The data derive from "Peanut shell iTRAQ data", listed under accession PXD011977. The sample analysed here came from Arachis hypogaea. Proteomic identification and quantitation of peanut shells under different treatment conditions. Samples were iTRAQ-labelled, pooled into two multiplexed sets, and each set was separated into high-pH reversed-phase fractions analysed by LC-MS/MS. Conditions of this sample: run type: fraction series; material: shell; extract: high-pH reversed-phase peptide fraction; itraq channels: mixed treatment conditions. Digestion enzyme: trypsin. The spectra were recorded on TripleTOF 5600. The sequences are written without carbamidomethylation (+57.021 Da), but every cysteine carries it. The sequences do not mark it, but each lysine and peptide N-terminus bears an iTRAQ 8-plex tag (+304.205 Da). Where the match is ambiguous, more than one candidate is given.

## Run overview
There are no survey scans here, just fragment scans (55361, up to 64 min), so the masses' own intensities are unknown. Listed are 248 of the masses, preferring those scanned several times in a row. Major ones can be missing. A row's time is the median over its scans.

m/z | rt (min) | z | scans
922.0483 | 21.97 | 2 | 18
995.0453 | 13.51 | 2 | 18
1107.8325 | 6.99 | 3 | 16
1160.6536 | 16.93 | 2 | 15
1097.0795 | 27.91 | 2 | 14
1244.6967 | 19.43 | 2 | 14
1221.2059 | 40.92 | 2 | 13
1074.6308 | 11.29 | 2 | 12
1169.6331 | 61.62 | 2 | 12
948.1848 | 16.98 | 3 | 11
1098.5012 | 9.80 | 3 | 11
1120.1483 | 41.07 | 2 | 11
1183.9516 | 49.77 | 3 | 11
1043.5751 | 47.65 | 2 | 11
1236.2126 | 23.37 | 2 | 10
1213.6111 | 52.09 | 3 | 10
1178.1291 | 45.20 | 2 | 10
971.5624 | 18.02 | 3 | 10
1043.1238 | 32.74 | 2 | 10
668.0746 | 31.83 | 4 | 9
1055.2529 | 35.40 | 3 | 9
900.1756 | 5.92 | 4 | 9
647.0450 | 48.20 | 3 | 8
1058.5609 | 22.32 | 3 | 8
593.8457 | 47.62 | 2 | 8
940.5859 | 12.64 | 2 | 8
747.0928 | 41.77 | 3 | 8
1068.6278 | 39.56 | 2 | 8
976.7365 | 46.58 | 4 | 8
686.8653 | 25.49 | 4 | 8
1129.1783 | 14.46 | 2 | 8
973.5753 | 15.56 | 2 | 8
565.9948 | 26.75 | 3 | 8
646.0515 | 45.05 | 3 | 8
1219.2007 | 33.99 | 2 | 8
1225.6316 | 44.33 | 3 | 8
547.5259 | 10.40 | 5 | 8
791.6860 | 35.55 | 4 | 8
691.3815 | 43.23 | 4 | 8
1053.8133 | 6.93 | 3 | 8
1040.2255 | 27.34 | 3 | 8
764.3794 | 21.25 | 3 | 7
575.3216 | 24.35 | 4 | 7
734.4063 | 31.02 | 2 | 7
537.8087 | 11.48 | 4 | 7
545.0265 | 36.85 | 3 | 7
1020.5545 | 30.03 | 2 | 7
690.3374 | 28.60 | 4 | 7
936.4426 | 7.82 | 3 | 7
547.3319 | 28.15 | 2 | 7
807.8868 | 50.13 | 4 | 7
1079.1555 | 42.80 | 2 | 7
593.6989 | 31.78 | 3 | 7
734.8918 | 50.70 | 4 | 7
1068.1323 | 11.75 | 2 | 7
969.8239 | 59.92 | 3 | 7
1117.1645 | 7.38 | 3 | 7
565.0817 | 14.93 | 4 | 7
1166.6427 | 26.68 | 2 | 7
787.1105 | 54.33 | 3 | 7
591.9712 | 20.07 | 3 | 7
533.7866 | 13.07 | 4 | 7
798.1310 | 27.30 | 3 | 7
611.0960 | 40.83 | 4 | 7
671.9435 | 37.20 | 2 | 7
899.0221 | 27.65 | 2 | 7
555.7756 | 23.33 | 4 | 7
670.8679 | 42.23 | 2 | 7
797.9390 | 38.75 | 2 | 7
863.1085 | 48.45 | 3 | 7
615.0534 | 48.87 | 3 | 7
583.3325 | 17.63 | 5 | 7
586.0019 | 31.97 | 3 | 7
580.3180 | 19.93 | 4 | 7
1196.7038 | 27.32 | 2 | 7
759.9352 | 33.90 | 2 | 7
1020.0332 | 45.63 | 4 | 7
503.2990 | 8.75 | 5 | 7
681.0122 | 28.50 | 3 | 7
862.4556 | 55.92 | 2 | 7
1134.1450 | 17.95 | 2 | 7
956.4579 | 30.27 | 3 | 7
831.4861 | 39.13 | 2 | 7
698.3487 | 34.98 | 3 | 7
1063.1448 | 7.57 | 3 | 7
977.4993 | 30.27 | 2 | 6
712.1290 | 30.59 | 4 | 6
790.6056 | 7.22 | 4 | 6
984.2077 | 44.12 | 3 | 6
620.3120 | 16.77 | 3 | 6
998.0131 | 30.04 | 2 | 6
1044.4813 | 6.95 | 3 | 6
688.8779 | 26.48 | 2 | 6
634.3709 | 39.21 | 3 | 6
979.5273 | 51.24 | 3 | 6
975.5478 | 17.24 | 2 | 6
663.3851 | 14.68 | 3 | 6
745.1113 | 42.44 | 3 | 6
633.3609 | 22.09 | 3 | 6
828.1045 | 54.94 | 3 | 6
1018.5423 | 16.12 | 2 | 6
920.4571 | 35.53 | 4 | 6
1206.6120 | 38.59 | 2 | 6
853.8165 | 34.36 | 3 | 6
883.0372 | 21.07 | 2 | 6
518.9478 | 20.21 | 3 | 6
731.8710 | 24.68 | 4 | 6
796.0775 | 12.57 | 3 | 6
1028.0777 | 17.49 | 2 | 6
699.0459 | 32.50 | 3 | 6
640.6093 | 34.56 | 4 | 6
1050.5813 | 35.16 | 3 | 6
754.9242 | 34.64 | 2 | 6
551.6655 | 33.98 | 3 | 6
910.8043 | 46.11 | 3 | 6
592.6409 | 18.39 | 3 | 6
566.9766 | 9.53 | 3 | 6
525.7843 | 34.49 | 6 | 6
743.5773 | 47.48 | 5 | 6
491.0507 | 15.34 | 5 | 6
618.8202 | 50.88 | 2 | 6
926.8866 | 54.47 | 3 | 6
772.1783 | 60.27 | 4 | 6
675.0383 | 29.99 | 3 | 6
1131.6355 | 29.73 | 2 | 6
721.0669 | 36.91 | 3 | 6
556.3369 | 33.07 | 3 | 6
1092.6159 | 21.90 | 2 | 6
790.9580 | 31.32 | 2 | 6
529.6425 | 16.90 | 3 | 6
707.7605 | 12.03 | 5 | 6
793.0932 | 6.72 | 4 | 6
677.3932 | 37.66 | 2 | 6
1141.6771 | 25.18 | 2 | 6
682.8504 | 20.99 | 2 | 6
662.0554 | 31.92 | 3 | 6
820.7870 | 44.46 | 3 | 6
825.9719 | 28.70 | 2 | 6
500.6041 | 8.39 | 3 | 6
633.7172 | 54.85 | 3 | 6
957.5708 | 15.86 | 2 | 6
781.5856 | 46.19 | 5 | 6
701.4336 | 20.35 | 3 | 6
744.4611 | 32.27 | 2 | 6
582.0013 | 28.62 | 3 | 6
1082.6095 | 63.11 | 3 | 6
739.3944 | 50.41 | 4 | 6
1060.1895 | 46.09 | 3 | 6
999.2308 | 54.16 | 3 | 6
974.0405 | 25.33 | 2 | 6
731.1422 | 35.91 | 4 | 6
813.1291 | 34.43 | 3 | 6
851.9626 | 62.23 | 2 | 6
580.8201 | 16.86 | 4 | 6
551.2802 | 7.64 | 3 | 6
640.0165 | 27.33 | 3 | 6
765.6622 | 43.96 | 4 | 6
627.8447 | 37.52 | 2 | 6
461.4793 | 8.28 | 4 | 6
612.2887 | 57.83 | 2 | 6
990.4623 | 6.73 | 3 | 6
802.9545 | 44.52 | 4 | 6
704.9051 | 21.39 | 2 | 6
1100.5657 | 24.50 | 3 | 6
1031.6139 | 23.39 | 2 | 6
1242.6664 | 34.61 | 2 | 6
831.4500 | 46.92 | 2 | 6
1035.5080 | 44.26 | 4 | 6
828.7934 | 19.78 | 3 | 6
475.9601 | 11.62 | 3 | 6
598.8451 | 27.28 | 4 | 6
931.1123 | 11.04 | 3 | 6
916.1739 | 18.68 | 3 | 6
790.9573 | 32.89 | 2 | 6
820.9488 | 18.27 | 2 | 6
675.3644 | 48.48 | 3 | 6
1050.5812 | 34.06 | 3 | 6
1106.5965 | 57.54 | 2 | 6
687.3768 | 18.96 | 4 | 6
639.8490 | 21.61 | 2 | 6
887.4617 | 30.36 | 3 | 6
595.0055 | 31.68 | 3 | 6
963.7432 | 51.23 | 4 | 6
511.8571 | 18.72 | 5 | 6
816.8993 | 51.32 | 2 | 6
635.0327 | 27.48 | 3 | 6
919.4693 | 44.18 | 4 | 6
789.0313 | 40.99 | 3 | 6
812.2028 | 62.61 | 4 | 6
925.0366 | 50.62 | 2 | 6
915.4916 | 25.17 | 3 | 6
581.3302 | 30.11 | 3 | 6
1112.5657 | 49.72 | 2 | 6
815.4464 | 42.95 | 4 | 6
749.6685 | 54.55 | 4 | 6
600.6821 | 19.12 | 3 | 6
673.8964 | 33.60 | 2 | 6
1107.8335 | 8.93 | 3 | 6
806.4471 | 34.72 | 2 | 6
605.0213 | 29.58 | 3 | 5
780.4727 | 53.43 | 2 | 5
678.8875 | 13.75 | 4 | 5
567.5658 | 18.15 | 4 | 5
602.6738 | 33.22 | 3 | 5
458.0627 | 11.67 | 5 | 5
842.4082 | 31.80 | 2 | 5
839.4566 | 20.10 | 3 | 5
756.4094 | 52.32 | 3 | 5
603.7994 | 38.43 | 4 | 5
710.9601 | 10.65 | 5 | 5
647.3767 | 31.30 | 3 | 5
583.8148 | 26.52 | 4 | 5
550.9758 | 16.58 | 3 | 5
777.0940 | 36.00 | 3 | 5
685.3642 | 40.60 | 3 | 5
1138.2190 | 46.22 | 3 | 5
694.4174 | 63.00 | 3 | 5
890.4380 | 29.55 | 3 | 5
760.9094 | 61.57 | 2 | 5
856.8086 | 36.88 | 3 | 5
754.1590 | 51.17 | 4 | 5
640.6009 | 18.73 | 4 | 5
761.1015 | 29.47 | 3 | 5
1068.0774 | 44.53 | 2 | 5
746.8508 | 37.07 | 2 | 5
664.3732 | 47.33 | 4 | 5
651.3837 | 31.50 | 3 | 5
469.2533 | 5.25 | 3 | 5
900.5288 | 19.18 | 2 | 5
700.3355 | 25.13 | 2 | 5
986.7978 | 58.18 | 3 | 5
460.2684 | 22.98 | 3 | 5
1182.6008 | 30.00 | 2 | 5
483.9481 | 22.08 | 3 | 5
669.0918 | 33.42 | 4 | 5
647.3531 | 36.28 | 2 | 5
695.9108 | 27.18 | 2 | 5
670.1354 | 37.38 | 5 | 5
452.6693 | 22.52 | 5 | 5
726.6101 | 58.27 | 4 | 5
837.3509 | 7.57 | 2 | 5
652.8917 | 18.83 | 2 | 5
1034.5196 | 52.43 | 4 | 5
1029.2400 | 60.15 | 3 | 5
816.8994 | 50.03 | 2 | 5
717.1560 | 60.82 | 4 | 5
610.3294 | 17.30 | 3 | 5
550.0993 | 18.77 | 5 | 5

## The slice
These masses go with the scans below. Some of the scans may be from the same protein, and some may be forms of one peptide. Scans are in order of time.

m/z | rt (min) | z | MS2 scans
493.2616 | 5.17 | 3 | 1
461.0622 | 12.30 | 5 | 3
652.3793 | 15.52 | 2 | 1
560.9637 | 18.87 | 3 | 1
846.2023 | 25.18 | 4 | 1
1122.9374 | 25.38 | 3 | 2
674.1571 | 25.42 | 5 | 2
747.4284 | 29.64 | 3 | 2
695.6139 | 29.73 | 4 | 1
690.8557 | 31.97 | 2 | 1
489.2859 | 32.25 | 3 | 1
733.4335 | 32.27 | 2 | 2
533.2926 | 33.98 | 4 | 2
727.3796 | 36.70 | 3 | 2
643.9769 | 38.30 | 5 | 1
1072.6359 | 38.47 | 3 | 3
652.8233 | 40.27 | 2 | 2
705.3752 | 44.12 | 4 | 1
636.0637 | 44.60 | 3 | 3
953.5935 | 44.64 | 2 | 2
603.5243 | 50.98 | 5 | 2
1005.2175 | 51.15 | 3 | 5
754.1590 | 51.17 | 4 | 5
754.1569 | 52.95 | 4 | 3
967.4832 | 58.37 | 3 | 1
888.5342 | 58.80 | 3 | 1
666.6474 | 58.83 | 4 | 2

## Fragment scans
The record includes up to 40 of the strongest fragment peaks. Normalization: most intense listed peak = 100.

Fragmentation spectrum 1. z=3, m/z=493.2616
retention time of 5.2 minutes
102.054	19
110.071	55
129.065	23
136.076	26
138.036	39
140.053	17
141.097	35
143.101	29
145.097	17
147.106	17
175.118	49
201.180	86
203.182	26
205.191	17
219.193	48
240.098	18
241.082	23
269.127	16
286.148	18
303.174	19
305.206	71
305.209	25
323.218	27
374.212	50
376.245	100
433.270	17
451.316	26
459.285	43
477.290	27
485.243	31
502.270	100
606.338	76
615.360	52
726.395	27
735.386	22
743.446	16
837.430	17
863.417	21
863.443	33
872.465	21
Fragment annotation:
- y1 +R, 175.118
- y2 +Q, 303.174
- y3 +A, 374.212
- y4 +Q, 502.270
- y5 +I, 615.360
- y7 +EQ, 872.465
- b1 +A, 376.245
- b2 +T, 477.290
- b3 +E, 606.338
- b4 +E, 735.386
- b5 +Q, 863.443
- y2-NH3, 286.148
- y4-NH3, 485.243
- y6-NH3, 726.395
- b2-H2O, 459.285
- immonium E, 102.054
- intact tag, 305.209
Best match: ATEEQIQAQR
Confidence: 99%
Source protein: AAA+ ATPase domain-containing protein (Ahy_B03g067605, A0A445A7B0)

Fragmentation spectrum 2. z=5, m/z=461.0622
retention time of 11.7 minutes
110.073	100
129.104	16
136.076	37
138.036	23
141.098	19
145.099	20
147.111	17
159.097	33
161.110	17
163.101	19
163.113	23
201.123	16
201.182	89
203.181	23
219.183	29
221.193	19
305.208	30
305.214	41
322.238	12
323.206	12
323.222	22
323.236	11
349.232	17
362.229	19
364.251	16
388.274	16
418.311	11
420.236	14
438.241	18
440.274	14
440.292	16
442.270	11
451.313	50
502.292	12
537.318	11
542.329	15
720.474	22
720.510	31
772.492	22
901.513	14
Fragment annotation: -
Best match: unknown

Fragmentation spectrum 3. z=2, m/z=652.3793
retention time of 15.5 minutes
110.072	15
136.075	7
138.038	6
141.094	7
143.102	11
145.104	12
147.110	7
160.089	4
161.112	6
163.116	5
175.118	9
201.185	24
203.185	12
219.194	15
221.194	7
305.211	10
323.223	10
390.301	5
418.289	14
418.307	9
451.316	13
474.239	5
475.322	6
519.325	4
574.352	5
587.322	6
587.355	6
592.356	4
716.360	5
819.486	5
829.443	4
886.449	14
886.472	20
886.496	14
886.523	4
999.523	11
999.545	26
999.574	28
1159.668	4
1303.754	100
Fragment annotation:
- y1 +R, 175.118
- y4 +GQN, 474.239
- y5 +I, 587.322
- y6 +E, 716.360
- y7 +I, 829.443
- y8 +G, 886.472
- b1 +I, 418.289
- b2 +G, 475.322
- a1, 390.301
- parent, 1303.754
- intact tag, 305.211
Best match: IGIEIGQNR
Confidence: 99%
Source protein: Exocyst complex component SEC5 (Ahy_B09g099205, A0A444XT48)

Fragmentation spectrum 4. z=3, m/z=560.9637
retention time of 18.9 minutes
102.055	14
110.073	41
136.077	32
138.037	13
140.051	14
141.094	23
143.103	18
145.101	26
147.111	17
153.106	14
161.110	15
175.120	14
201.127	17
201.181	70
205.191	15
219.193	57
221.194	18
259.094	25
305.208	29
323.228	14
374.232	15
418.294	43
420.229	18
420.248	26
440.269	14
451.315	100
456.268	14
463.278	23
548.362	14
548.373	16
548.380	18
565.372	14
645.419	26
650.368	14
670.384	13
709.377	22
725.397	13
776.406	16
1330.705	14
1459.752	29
Fragment annotation: -
Best match: not identified

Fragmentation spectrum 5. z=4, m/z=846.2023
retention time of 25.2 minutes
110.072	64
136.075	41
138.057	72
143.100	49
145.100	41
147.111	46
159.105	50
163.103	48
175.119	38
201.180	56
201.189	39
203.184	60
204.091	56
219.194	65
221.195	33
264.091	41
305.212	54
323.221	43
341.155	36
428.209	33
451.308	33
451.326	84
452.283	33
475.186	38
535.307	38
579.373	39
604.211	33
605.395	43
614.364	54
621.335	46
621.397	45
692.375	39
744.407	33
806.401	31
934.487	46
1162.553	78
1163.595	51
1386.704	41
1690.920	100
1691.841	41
Fragment annotation: -
Best match: no peptide assigned

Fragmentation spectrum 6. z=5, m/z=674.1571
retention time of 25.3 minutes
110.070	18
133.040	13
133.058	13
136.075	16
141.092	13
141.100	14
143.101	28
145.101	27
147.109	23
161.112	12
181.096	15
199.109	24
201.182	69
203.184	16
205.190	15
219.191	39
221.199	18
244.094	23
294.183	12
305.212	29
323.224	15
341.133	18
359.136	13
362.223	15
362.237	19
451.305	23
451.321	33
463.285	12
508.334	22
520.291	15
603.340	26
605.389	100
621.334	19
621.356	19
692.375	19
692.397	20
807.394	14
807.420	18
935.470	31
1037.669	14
Fragment annotation:
- y1 +K, 451.321
- y2 +G, 508.334
- y3 +P, 605.389
- b1 +G, 362.237
- b2 +T, 463.285
- b4 +GT, 621.356
- b5 +A, 692.397
- b6 +N(deam), 807.420
- b7 +Q, 935.470
- b4-H2O, 603.340
- int EGG, 244.094
- intact tag, 305.212
Best match: GTGTAN(deam)QCPTIEGGVESFAFKPGK
Confidence: 90%
Source protein: 33 kDa subunit of oxygen evolving system of photosystem II (Ahy_A07g031238, A0A445C3D7)

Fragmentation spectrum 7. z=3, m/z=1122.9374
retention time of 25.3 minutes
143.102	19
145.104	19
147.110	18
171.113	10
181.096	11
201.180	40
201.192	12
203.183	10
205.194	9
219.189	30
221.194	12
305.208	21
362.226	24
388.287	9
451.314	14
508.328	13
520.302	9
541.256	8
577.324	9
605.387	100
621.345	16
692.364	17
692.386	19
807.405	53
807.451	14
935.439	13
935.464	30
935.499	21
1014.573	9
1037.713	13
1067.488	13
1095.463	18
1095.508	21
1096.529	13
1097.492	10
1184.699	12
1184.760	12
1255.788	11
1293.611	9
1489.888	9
The same neutral mass as scan 6, at another charge and at about the same time. Shared peaks include scan 6's b4, b5, b6, b7, y1, y2 and y3.
Fragment annotation:
- y1 +K, 451.314
- y2 +G, 508.328
- y3 +P, 605.387
- y4 +K, 1037.713
- y5 +F, 1184.760
- y6 +A, 1255.788
- y8 +SF, 1489.888
- b1 +G, 362.226
- b3 +TG, 520.302
- b4 +T, 621.345
- b5 +A, 692.386
- b6 +N(deam), 807.405
- b7 +Q, 935.464
- b8 +C, 1095.508
- b10 +PT, 1293.611
- intact tag, 305.208
Best match: GTGTAN(deam)QCPTIEGGVESFAFKPGK
Confidence: 98%
Source protein: 33 kDa subunit of oxygen evolving system of photosystem II (Ahy_A07g031238, A0A445C3D7)

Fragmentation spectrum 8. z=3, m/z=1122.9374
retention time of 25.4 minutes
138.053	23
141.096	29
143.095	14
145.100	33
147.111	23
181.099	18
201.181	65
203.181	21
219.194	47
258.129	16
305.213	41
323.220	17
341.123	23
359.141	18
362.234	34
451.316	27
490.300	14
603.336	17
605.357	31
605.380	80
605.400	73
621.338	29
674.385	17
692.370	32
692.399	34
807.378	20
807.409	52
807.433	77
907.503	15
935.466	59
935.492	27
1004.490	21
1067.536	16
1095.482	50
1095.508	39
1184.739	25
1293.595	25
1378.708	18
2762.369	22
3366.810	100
The same precursor as scan 7 and at about the same time. Recurring here: that scan's b5, b6, b7, b8, b10, y1, y3 and y5.
Fragment annotation:
- y1 +K, 451.316
- y3 +PG, 605.400
- y5 +FK, 1184.739
- b1 +G, 362.234
- b4 +TGT, 621.338
- b5 +A, 692.399
- b6 +N(deam), 807.409
- b7 +Q, 935.466
- b8 +C, 1095.508
- b10 +PT, 1293.595
- b21, 2762.369
- y12-H2O++, 907.503
- b4-H2O, 603.336
- b5-H2O, 674.385
- intact tag, 305.213
Best match: GTGTAN(deam)QCPTIEGGVESFAFKPGK
Confidence: 90%
Source protein: 33 kDa subunit of oxygen evolving system of photosystem II (Ahy_A07g031238, A0A445C3D7)

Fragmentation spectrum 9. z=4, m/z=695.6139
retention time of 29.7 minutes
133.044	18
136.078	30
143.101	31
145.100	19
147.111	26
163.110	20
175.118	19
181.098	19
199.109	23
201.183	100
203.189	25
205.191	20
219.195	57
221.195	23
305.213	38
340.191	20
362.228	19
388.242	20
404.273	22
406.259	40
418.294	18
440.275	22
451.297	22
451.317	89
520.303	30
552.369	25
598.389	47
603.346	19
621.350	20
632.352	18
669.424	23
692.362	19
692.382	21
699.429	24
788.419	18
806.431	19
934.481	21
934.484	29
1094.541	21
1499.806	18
Compared with scan 6, this peptide measures about 587.32 Da lighter. Shared peaks include that scan's b1, b4, b5 and y1.
Fragment annotation:
- y1 +K, 451.317
- y2 +F, 598.389
- y3 +A, 669.424
- b1 +G, 362.228
- b3 +TG, 520.303
- b4 +T, 621.350
- b5 +A, 692.382
- b6 +N, 806.431
- b7 +Q, 934.484
- b4-H2O, 603.346
- b6-H2O, 788.419
- immonium C(cam), 133.044
- intact tag, 305.213
Best match: GTGTANQCPTIEGGVESFAFK
Confidence: 99%
Source protein: 33 kDa subunit of oxygen evolving system of photosystem II (Ahy_A07g031238, A0A445C3D7)

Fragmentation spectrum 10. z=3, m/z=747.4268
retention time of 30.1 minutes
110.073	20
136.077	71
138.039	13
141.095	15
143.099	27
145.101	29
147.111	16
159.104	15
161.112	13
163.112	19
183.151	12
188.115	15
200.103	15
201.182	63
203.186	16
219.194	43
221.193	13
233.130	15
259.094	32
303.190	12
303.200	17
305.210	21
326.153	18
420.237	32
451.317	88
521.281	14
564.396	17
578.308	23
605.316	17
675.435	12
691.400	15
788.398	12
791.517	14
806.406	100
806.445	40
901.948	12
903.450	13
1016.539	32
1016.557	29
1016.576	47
Fragment annotation:
- y1 +K, 451.317
- y2 +I, 564.396
- y4 +VQ, 791.517
- b2 +SE, 521.281
- b3 +G, 578.308
- b4 +L, 691.400
- b5 +D, 806.406
- b6 +P, 903.450
- b7 +L, 1016.557
- y3-NH3, 675.435
- b5-H2O, 788.398
- immonium Y, 136.077
- intact tag, 305.210
Best match: SEGLDPLYAQAVQIK
Confidence: 99%
Source protein: DUF7963 domain-containing protein (Ahy_B05g074165, A0A444YY68)

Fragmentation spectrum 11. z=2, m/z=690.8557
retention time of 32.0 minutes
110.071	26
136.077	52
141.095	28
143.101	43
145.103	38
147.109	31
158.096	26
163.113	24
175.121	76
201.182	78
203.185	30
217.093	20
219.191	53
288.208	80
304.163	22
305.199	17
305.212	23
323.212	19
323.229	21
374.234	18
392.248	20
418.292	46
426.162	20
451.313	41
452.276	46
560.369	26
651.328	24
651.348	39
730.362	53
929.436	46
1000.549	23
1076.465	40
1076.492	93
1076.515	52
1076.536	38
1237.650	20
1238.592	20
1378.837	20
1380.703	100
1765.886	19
Fragment annotation:
- y1 +R, 175.121
- y2 +I, 288.208
- y5 +FSE, 651.348
- y7 +YD, 929.436
- b1 +F, 452.276
- b3 +YD, 730.362
- parent, 1380.703
- immonium Y, 136.077
- intact tag, 305.212
Best match: FYDFSEIR
Confidence: 90%
Source protein: Dynamin-related protein 3A (Ahy_A10g050867, A0A445BAQ5)

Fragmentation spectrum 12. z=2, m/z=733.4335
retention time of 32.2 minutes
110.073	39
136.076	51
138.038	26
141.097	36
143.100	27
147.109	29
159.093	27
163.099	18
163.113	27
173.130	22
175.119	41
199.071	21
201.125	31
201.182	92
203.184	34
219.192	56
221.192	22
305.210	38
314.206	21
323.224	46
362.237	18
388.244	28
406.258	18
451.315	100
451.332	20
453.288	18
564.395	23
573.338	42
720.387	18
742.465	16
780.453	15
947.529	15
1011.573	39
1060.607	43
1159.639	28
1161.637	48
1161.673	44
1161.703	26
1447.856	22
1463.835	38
Fragment annotation:
- y1 +R, 175.119
- y5, 573.338
- y8 +FNL, 947.529
- y9 +L, 1060.607
- b1 +T, 406.258
- b4 +LFN, 780.453
- b8-NH3, 1161.637
- intact tag, 305.210
Best match: TLFNLPSTIR
Confidence: 99%
Source protein: Exocyst complex component SEC5 (Ahy_B09g099205, A0A444XT48)

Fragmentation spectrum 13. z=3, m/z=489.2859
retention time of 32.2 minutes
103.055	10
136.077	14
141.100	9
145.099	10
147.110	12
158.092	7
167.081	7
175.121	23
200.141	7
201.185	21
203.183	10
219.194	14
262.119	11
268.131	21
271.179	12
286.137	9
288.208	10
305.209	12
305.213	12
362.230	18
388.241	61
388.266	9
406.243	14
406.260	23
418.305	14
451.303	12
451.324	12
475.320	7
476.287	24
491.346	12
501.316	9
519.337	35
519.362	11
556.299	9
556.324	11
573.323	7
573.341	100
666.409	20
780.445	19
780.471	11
Same neutral mass as scan 12, in a different charge state and at about the same time. Recurring here: that scan's b1, b4, y1 and y5.
Fragment annotation:
- y1 +R, 175.121
- y2 +I, 288.208
- y4 +ST, 476.287
- y5 +P, 573.341
- b1 +T, 406.260
- b2 +L, 519.337
- b3 +F, 666.409
- b4 +N, 780.445
- y1-NH3, 158.092
- y2-NH3, 271.179
- y5-NH3, 556.299
- a2, 491.346
- int FN, 262.119
- intact tag, 305.213
Best match: TLFNLPSTIR
Confidence: 99%
Source protein: Exocyst complex component SEC5 (Ahy_B09g099205, A0A444XT48)

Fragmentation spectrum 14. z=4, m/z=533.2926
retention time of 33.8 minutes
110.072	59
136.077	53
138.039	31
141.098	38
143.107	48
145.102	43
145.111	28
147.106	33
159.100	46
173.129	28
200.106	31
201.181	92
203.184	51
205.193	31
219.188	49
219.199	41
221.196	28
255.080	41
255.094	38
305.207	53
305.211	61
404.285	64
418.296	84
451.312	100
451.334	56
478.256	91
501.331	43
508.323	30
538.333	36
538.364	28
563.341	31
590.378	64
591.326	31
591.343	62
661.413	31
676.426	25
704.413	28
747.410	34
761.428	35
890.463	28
Fragment annotation: -
Best match: not identified

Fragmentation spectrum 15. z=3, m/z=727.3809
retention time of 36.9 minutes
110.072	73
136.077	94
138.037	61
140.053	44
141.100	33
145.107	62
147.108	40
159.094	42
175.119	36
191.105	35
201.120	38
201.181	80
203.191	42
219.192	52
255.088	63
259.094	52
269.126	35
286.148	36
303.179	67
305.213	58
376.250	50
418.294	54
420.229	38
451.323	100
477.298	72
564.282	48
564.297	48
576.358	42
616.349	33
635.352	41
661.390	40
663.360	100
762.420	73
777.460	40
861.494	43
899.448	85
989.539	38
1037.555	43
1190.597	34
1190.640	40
Fragment annotation:
- y1 +R, 175.119
- y6, 777.460
- y8 +PD, 989.539
- b3 +SDG, 564.297
- b4 +V, 663.360
- b5 +V, 762.420
- b6 +V, 861.494
- intact tag, 305.213
Best match: SDGVVVEGGSPDLQTLFR
Confidence: 90%
Source protein: ABC transporter D family member (Ahy_B08g091045, A0A444Y1A0)

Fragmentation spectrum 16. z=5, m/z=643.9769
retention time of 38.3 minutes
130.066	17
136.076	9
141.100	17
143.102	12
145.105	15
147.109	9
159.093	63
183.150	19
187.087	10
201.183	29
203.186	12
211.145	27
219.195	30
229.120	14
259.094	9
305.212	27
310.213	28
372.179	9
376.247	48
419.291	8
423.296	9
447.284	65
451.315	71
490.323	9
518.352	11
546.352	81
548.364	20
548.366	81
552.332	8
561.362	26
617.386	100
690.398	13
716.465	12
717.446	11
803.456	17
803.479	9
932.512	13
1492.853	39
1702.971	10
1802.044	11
Fragment annotation:
- y1 +K, 451.315
- y2 +P, 548.366
- y4 +AP, 716.465
- b1 +A, 376.247
- b2 +A, 447.284
- b3 +V, 546.352
- b4 +A, 617.386
- b5 +W, 803.479
- b6 +E, 932.512
- b9 +AGK, 1492.853
- b11 +PL, 1702.971
- b12 +V, 1802.044
- a2, 419.291
- a3, 518.352
- int PLVI, 423.296
- int GK, 490.323
- int PLVIE, 552.332
- int AGK, 561.362
- immonium W, 159.093
- intact tag, 305.212
Best match: AAVAWEAGKPLVIEEVEVAPPK
Confidence: 99%
Source protein: Alcohol dehydrogenase 1 (Ahy_A08g038116, A0A445BSX5)

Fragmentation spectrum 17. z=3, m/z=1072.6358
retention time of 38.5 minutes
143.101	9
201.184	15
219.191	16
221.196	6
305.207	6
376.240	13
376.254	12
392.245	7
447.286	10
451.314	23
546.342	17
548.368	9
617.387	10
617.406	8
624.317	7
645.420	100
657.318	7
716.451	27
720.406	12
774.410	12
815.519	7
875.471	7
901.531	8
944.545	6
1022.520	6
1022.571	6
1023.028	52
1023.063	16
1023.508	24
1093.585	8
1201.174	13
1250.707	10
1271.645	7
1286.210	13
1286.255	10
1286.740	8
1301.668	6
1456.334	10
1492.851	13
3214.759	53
Same neutral mass as scan 16, in a different charge state and at about the same time. Recurring here: scan 16's b1, b2, b3, b4, b9, y1, y2 and y4.
Fragment annotation:
- y1 +K, 451.314
- y2 +P, 548.368
- y3 +P, 645.420
- y4 +A, 716.451
- y5 +V, 815.519
- b1 +A, 376.254
- b2 +A, 447.286
- b3 +V, 546.342
- b4 +A, 617.387
- b9, 1492.851
- b12++ +PLV, 901.531
- b17++, 1201.174
- b18++ +V, 1250.707
- b19++ +A, 1286.255
Best match: AAVAWEAGKPLVIEEVEVAPPK
Confidence: 90%
Source protein: Alcohol dehydrogenase 1 (Ahy_A08g038116, A0A445BSX5)

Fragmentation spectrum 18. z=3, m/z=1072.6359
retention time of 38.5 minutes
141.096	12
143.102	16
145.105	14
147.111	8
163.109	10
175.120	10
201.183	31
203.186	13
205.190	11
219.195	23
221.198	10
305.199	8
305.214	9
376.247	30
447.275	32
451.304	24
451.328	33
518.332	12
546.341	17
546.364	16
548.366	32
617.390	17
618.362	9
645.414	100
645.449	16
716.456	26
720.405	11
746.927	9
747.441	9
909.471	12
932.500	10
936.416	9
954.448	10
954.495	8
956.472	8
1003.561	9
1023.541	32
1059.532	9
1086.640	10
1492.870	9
Same precursor as scan 17 and at about the same time. The peaks in common include scan 17's b1, b2, b4, b9, y2, y3 and y4.
Fragment annotation:
- y2 +PK, 548.366
- y3 +P, 645.414
- y4 +A, 716.456
- b1 +A, 376.247
- b2 +A, 447.275
- b3 +V, 546.364
- b4 +A, 617.390
- b6 +WE, 932.500
- b7 +A, 1003.561
- b9 +GK, 1492.870
- b9++, 746.927
Best match: AAVAWEAGKPLVIEEVEVAPPK
Confidence: 90%
Source protein: Alcohol dehydrogenase 1 (Ahy_A08g038116, A0A445BSX5)

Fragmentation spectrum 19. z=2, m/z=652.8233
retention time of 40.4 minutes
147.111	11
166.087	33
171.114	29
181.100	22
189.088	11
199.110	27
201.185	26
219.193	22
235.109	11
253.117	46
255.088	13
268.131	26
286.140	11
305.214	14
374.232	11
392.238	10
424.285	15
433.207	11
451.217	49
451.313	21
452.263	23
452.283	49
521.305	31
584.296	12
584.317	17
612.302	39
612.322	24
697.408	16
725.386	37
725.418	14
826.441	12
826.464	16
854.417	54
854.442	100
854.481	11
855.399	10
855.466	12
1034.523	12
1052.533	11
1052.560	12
Fragment annotation:
- y1 +F, 166.087
- y2 +S, 253.117
- y4 +PT, 451.217
- b1 +F, 452.283
- b2 +C, 612.302
- b3 +L, 725.386
- b4 +E, 854.442
- b6 +PT, 1052.533
- y2-H2O, 235.109
- y4-H2O, 433.207
- b6-H2O, 1034.523
- a1, 424.285
- a2, 584.317
- a3, 697.408
- a4, 826.441
- int TS, 189.088
- int PTS, 286.140
Best match: FCLEPTSF
Confidence: 99%
Source protein: 33 kDa subunit of oxygen evolving system of photosystem II (Ahy_A07g031238, A0A445C3D7)

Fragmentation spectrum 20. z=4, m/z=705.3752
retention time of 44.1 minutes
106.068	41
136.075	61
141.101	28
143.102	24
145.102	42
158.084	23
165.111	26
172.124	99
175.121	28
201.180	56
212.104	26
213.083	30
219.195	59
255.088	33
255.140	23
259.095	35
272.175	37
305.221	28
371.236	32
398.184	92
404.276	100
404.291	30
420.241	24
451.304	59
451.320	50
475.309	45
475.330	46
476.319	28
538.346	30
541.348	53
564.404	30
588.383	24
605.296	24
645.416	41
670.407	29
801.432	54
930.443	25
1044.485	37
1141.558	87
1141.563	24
Fragment annotation:
- y1 +R, 175.121
- y2 +P, 272.175
- y3 +V, 371.236
- y5 +AV, 541.348
- y7 +ME, 801.432
- y10 +PNE, 1141.563
- b1 +V, 404.276
- b2 +A, 475.309
- b4 +LG, 645.416
- y2-NH3, 255.140
Best match: VALGSSGN(deam)GETITALPNEMEAVVPR with an M+1 precursor
Confidence: 50%
Runners-up: VALGSSGNGETITALPNEMEAVVPR with an M+2 precursor (40%)
Source protein: Alcohol dehydrogenase 1 (Ahy_A08g038116, A0A445BSX5)

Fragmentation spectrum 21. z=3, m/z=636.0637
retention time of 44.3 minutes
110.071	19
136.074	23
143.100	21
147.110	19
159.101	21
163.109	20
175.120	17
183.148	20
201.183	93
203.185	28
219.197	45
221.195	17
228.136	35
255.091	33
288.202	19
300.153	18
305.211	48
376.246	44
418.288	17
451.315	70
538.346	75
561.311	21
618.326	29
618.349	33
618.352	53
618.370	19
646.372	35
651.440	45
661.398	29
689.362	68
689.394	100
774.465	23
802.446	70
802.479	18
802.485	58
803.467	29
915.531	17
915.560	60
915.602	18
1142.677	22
Fragment annotation:
- y1 +K, 451.315
- y2 +S, 538.346
- y3 +L, 651.440
- b1 +A, 376.246
- b4 +GQG, 618.352
- b5 +A, 689.394
- b6 +L, 802.479
- b7 +L, 915.560
- b9 +LN, 1142.677
- a5, 661.398
- intact tag, 305.211
Best match: AGQGALLLNILSK
Confidence: 99%
Source protein: Dynamin-related protein 3A (Ahy_A10g050867, A0A445BAQ5)

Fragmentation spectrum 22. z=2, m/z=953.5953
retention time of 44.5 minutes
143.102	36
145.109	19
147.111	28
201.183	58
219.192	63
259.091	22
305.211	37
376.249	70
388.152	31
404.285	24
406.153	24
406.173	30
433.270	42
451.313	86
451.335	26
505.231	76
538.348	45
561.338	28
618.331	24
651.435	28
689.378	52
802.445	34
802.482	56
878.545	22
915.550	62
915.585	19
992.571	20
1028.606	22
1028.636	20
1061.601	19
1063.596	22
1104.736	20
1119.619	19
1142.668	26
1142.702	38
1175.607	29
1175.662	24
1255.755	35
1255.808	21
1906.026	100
Same neutral mass as scan 21, in a different charge state and at about the same time. The peaks in common include scan 21's b1, b5, b6, b7, b9, y1, y2 and y3.
Fragment annotation:
- y1 +K, 451.313
- y2 +S, 538.348
- y3 +L, 651.435
- y5 +NI, 878.545
- y7 +LL, 1104.736
- b1 +A, 376.249
- b2 +G, 433.270
- b3 +Q, 561.338
- b5 +GA, 689.378
- b6 +L, 802.482
- b7 +L, 915.550
- b8 +L, 1028.636
- b9 +N, 1142.668
- b10 +I, 1255.755
- intact tag, 305.211
Best match: AGQGALLLNILSK
Confidence: 99%
Source protein: Dynamin-related protein 3A (Ahy_A10g050867, A0A445BAQ5)

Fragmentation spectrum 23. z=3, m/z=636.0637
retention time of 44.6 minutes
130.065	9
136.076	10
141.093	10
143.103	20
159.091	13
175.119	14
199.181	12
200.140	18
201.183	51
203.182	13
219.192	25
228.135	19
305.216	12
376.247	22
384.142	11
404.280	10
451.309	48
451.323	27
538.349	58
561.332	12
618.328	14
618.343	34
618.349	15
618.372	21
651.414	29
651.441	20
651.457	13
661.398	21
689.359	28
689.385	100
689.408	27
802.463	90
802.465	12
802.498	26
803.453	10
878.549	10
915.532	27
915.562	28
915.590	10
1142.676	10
Same precursor as scan 21 and at about the same time. The peaks in common include that scan's b4, b5, b6, b7, b9, y1, y2 and y3.
Fragment annotation:
- y1 +K, 451.323
- y2 +S, 538.349
- y3 +L, 651.441
- y5 +NI, 878.549
- b1 +A, 376.247
- b3 +GQ, 561.332
- b4 +G, 618.349
- b5 +A, 689.385
- b6 +L, 802.465
- b7 +L, 915.562
- b9 +LN, 1142.676
Best match: AGQGALLLNILSK
Confidence: 99%
Source protein: Dynamin-related protein 3A (Ahy_A10g050867, A0A445BAQ5)

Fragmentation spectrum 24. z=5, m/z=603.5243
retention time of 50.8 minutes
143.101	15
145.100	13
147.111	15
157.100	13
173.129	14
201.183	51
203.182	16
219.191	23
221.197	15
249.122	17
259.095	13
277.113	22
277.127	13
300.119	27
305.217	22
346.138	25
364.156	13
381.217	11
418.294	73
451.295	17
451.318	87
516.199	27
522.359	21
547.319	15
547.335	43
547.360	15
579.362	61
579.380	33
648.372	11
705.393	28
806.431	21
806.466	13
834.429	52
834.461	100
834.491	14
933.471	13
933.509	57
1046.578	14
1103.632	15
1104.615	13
Fragment annotation:
- y1 +K, 451.318
- y2 +A, 522.359
- y3 +G, 579.380
- b1 +L, 418.294
- b2 +E, 547.335
- b5 +TGE, 834.461
- b6 +V, 933.509
- b8 +IG, 1103.632
- int PSD, 300.119
- int PSDTD, 516.199
Best match: LETGEVIGVFESIQPSDTDLGAK
Confidence: 90%
Source protein: 33 kDa subunit of oxygen evolving system of photosystem II (Ahy_A07g031238, A0A445C3D7)

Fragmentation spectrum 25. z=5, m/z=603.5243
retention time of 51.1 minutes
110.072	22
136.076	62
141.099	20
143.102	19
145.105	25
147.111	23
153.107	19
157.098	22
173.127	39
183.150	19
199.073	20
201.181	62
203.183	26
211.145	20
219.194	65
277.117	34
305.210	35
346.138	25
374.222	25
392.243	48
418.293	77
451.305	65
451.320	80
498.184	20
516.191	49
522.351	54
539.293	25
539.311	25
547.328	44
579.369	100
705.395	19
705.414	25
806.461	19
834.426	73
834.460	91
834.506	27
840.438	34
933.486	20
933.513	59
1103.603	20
Same precursor as scan 24 and at about the same time. The peaks in common include that scan's b1, b2, b5, b6, y1, y2 and y3.
Fragment annotation:
- y1 +K, 451.320
- y2 +A, 522.351
- y3 +G, 579.369
- b1 +L, 418.293
- b2 +E, 547.328
- b4 +TG, 705.414
- b5 +E, 834.460
- b6 +V, 933.513
- b8 +IG, 1103.603
- int PSDTD, 516.191
- intact tag, 305.210
Best match: LETGEVIGVFESIQPSDTDLGAK
Confidence: 90%
Source protein: 33 kDa subunit of oxygen evolving system of photosystem II (Ahy_A07g031238, A0A445C3D7)

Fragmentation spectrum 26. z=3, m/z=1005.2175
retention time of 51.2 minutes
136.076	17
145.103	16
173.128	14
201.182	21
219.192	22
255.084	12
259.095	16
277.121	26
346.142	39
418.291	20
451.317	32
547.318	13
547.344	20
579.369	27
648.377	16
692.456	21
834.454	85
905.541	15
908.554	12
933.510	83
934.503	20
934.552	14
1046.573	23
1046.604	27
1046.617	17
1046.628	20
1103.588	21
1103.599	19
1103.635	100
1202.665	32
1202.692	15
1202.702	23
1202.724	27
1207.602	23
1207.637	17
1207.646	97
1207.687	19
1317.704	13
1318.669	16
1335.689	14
The same neutral mass as scan 24, in a different charge state and at about the same time. Shared peaks include scan 24's b1, b2, b5, b6, b8, y1 and y3.
Fragment annotation:
- y1 +K, 451.317
- y3 +GA, 579.369
- y4 +L, 692.456
- y9, 1207.646
- y10 +Q, 1335.689
- b1 +L, 418.291
- b2 +E, 547.344
- b3 +T, 648.377
- b5 +GE, 834.454
- b6 +V, 933.510
- b7 +I, 1046.604
- b8 +G, 1103.635
- b9 +V, 1202.692
- y10-H2O, 1317.704
- y10-NH3, 1318.669
Best match: LETGEVIGVFESIQPSDTDLGAK
Confidence: 99%
Source protein: 33 kDa subunit of oxygen evolving system of photosystem II (Ahy_A07g031238, A0A445C3D7)

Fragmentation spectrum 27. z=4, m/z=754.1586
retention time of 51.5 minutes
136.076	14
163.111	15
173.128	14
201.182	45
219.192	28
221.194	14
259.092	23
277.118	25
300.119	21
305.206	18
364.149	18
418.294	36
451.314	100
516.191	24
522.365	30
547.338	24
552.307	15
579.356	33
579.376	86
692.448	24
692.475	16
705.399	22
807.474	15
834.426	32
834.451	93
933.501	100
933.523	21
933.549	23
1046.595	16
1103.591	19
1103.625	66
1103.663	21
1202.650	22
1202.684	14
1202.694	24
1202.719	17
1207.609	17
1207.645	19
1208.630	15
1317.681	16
Same neutral mass as scan 24, in a different charge state. Recurring here: scan 24's b1, b2, b5, b6, b8, y1, y2 and y3.
Fragment annotation:
- y1 +K, 451.314
- y2 +A, 522.365
- y3 +G, 579.376
- y4 +L, 692.448
- y5 +D, 807.474
- y9, 1207.645
- b1 +L, 418.294
- b2 +E, 547.338
- b4 +TG, 705.399
- b5 +E, 834.451
- b6 +V, 933.523
- b7 +I, 1046.595
- b8 +G, 1103.625
- b9 +V, 1202.694
- y10-H2O, 1317.681
- int FE, 277.118
- int PSD, 300.119
- int FES, 364.149
- int PSDTD, 516.191
Best match: LETGEVIGVFESIQPSDTDLGAK
Confidence: 99%
Source protein: 33 kDa subunit of oxygen evolving system of photosystem II (Ahy_A07g031238, A0A445C3D7)

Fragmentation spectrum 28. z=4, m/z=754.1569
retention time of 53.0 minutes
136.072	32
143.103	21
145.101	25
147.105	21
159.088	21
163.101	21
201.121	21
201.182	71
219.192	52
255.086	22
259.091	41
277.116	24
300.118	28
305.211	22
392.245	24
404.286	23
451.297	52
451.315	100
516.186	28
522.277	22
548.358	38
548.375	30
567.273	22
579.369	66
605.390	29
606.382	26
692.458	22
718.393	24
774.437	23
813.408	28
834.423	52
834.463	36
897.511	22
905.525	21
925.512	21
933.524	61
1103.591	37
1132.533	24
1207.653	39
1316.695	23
Same precursor as scan 27. Shared peaks include scan 27's b5, b6, y1, y3, y4 and y9.
Fragment annotation:
- y1 +K, 451.315
- y3 +GA, 579.369
- y4 +L, 692.458
- y9, 1207.653
- b5, 834.463
- b6 +V, 933.524
- a6, 905.525
- int PSD, 300.118
- intact tag, 305.211
Best match: LETGEVIGVFESIQPSDTDLGAK
Confidence: 90%
Source protein: 33 kDa subunit of oxygen evolving system of photosystem II (Ahy_A07g031238, A0A445C3D7)

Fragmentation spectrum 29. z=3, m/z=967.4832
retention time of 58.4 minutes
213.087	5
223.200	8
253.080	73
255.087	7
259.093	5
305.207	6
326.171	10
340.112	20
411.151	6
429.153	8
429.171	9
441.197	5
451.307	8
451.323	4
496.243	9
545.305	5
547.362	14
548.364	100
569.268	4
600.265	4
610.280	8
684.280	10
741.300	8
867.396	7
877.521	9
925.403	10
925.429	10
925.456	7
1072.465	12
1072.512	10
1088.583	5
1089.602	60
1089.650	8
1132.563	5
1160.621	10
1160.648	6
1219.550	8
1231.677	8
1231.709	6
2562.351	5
Fragment annotation: -
Best match: unknown

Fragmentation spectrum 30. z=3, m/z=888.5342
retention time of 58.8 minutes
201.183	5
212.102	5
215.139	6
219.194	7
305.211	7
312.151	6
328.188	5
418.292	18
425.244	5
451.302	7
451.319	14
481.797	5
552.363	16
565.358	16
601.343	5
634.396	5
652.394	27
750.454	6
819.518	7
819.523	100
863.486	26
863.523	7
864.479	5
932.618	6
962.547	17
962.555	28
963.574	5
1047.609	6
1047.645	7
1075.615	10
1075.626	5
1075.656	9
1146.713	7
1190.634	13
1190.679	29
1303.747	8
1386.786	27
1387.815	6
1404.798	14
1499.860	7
Fragment annotation:
- y1 +K, 451.319
- y2 +T, 552.363
- y5 +PGI, 819.523
- y6 +L, 932.618
- y7 +D, 1047.645
- y8 +V, 1146.713
- b1 +I, 418.292
- b2 +F, 565.358
- b3 +S, 652.394
- b5 +PN, 863.486
- b6 +V, 962.555
- b7 +L, 1075.656
- b8 +D, 1190.679
- b9 +I, 1303.747
- b10 +T, 1404.798
- b3-H2O, 634.396
- b10-H2O, 1386.786
- b11-H2O, 1499.860
- int PN, 212.102
- int IT, 215.139
- intact tag, 305.211
Best match: IFSPNVLDITLVDLPGITK
Confidence: 99%
Source protein: Dynamin-related protein 3A (Ahy_A10g050867, A0A445BAQ5)

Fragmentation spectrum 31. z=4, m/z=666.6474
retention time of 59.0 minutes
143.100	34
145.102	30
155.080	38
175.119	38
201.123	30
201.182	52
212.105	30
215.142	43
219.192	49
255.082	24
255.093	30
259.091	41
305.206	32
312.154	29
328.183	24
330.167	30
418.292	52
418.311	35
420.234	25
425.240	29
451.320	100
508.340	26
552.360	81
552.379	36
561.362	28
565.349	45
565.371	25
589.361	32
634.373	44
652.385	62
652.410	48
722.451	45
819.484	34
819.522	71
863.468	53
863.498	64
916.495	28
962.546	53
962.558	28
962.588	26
Same neutral mass as scan 30, in a different charge state and at about the same time. Shared peaks include that scan's b1, b2, b3, b5, b6, y1, y2 and y5.
Fragment annotation:
- y1 +K, 451.320
- y2 +T, 552.360
- y5 +PGI, 819.522
- b1 +I, 418.292
- b2 +F, 565.371
- b3 +S, 652.385
- b5 +PN, 863.498
- b6 +V, 962.558
- y8-NH3++, 565.349
- int DIT-H2O, 312.154
- int VLD, 328.183
- int DIT, 330.167
- int VDLP, 425.240
Best match: IFSPNVLDITLVDLPGITK
Confidence: 90%
Source protein: Dynamin-related protein 3A (Ahy_A10g050867, A0A445BAQ5)

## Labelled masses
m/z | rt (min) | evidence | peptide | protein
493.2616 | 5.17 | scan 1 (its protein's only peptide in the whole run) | ATEEQIQAQR | AAA+ ATPase domain-containing protein (A0A445A7B0) (rests on one peptide)
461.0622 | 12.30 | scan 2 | unassigned | -
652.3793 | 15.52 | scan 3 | IGIEIGQNR | Exocyst complex component SEC5 (A0A444XT48)
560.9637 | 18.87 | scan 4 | unassigned | -
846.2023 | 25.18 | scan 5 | unassigned | -
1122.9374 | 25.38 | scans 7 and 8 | GTGTAN(deam)QCPTIEGGVESFAFKPGK | 33 kDa subunit of oxygen evolving system of photosystem II (A0A445C3D7)
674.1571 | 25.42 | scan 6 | GTGTAN(deam)QCPTIEGGVESFAFKPGK | 33 kDa subunit of oxygen evolving system of photosystem II (A0A445C3D7)
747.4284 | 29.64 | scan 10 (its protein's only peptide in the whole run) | SEGLDPLYAQAVQIK | DUF7963 domain-containing protein (A0A444YY68) (rests on one peptide)
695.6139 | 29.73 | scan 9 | GTGTANQCPTIEGGVESFAFK | 33 kDa subunit of oxygen evolving system of photosystem II (A0A445C3D7)
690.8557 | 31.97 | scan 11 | FYDFSEIR | Dynamin-related protein 3A (A0A445BAQ5)
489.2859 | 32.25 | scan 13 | TLFNLPSTIR | Exocyst complex component SEC5 (A0A444XT48)
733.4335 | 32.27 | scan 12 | TLFNLPSTIR | Exocyst complex component SEC5 (A0A444XT48)
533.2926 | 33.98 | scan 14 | unassigned | -
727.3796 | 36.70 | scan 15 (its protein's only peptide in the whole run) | SDGVVVEGGSPDLQTLFR | ABC transporter D family member (A0A444Y1A0) (rests on one peptide)
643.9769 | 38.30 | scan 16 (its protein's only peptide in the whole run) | AAVAWEAGKPLVIEEVEVAPPK | Alcohol dehydrogenase 1 (A0A445BSX5) (rests on one peptide)
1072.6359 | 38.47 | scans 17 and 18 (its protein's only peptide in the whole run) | AAVAWEAGKPLVIEEVEVAPPK | Alcohol dehydrogenase 1 (A0A445BSX5) (rests on one peptide)
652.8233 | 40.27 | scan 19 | FCLEPTSF | 33 kDa subunit of oxygen evolving system of photosystem II (A0A445C3D7)
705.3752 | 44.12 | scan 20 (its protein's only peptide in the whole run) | VALGSSGN(deam)GETITALPNEMEAVVPR with an M+1 precursor (uncertain) | Alcohol dehydrogenase 1 (A0A445BSX5) (rests on one peptide)
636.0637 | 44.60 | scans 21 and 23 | AGQGALLLNILSK | Dynamin-related protein 3A (A0A445BAQ5)
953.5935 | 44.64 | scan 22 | AGQGALLLNILSK | Dynamin-related protein 3A (A0A445BAQ5)
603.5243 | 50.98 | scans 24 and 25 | LETGEVIGVFESIQPSDTDLGAK | 33 kDa subunit of oxygen evolving system of photosystem II (A0A445C3D7)
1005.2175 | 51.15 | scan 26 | LETGEVIGVFESIQPSDTDLGAK | 33 kDa subunit of oxygen evolving system of photosystem II (A0A445C3D7)
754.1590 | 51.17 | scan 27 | LETGEVIGVFESIQPSDTDLGAK | 33 kDa subunit of oxygen evolving system of photosystem II (A0A445C3D7)
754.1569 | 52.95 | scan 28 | LETGEVIGVFESIQPSDTDLGAK | 33 kDa subunit of oxygen evolving system of photosystem II (A0A445C3D7)
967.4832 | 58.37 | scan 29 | unassigned | -
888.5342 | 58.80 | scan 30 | IFSPNVLDITLVDLPGITK | Dynamin-related protein 3A (A0A445BAQ5)
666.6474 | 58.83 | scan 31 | IFSPNVLDITLVDLPGITK | Dynamin-related protein 3A (A0A445BAQ5)

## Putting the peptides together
- Scans 3, 12 and 13: 2 peptides of Exocyst complex component SEC5 (Ahy_B09g099205, A0A444XT48). These scans cover residues 329-338 and 737-745 of its 1030 residues.
- Scans 6, 7, 8, 9, 19, 24, 25, 26, 27 and 28: 4 peptides of 33 kDa subunit of oxygen evolving system of photosystem II (Ahy_A07g031238, A0A445C3D7). These scans cover residues 310-333, 339-346 and 497-519 of its 536 residues.
- Scans 11, 21, 22, 23, 30 and 31: 3 peptides of Dynamin-related protein 3A (Ahy_A10g050867, A0A445BAQ5). These scans cover residues 113-120, 146-164 and 344-356 of its 846 residues.
- Scans 16, 17, 18 and 20: 2 peptides of Alcohol dehydrogenase 1 (Ahy_A08g038116, A0A445BSX5). These scans cover residues 13-34 and 393-417 of its 985 residues.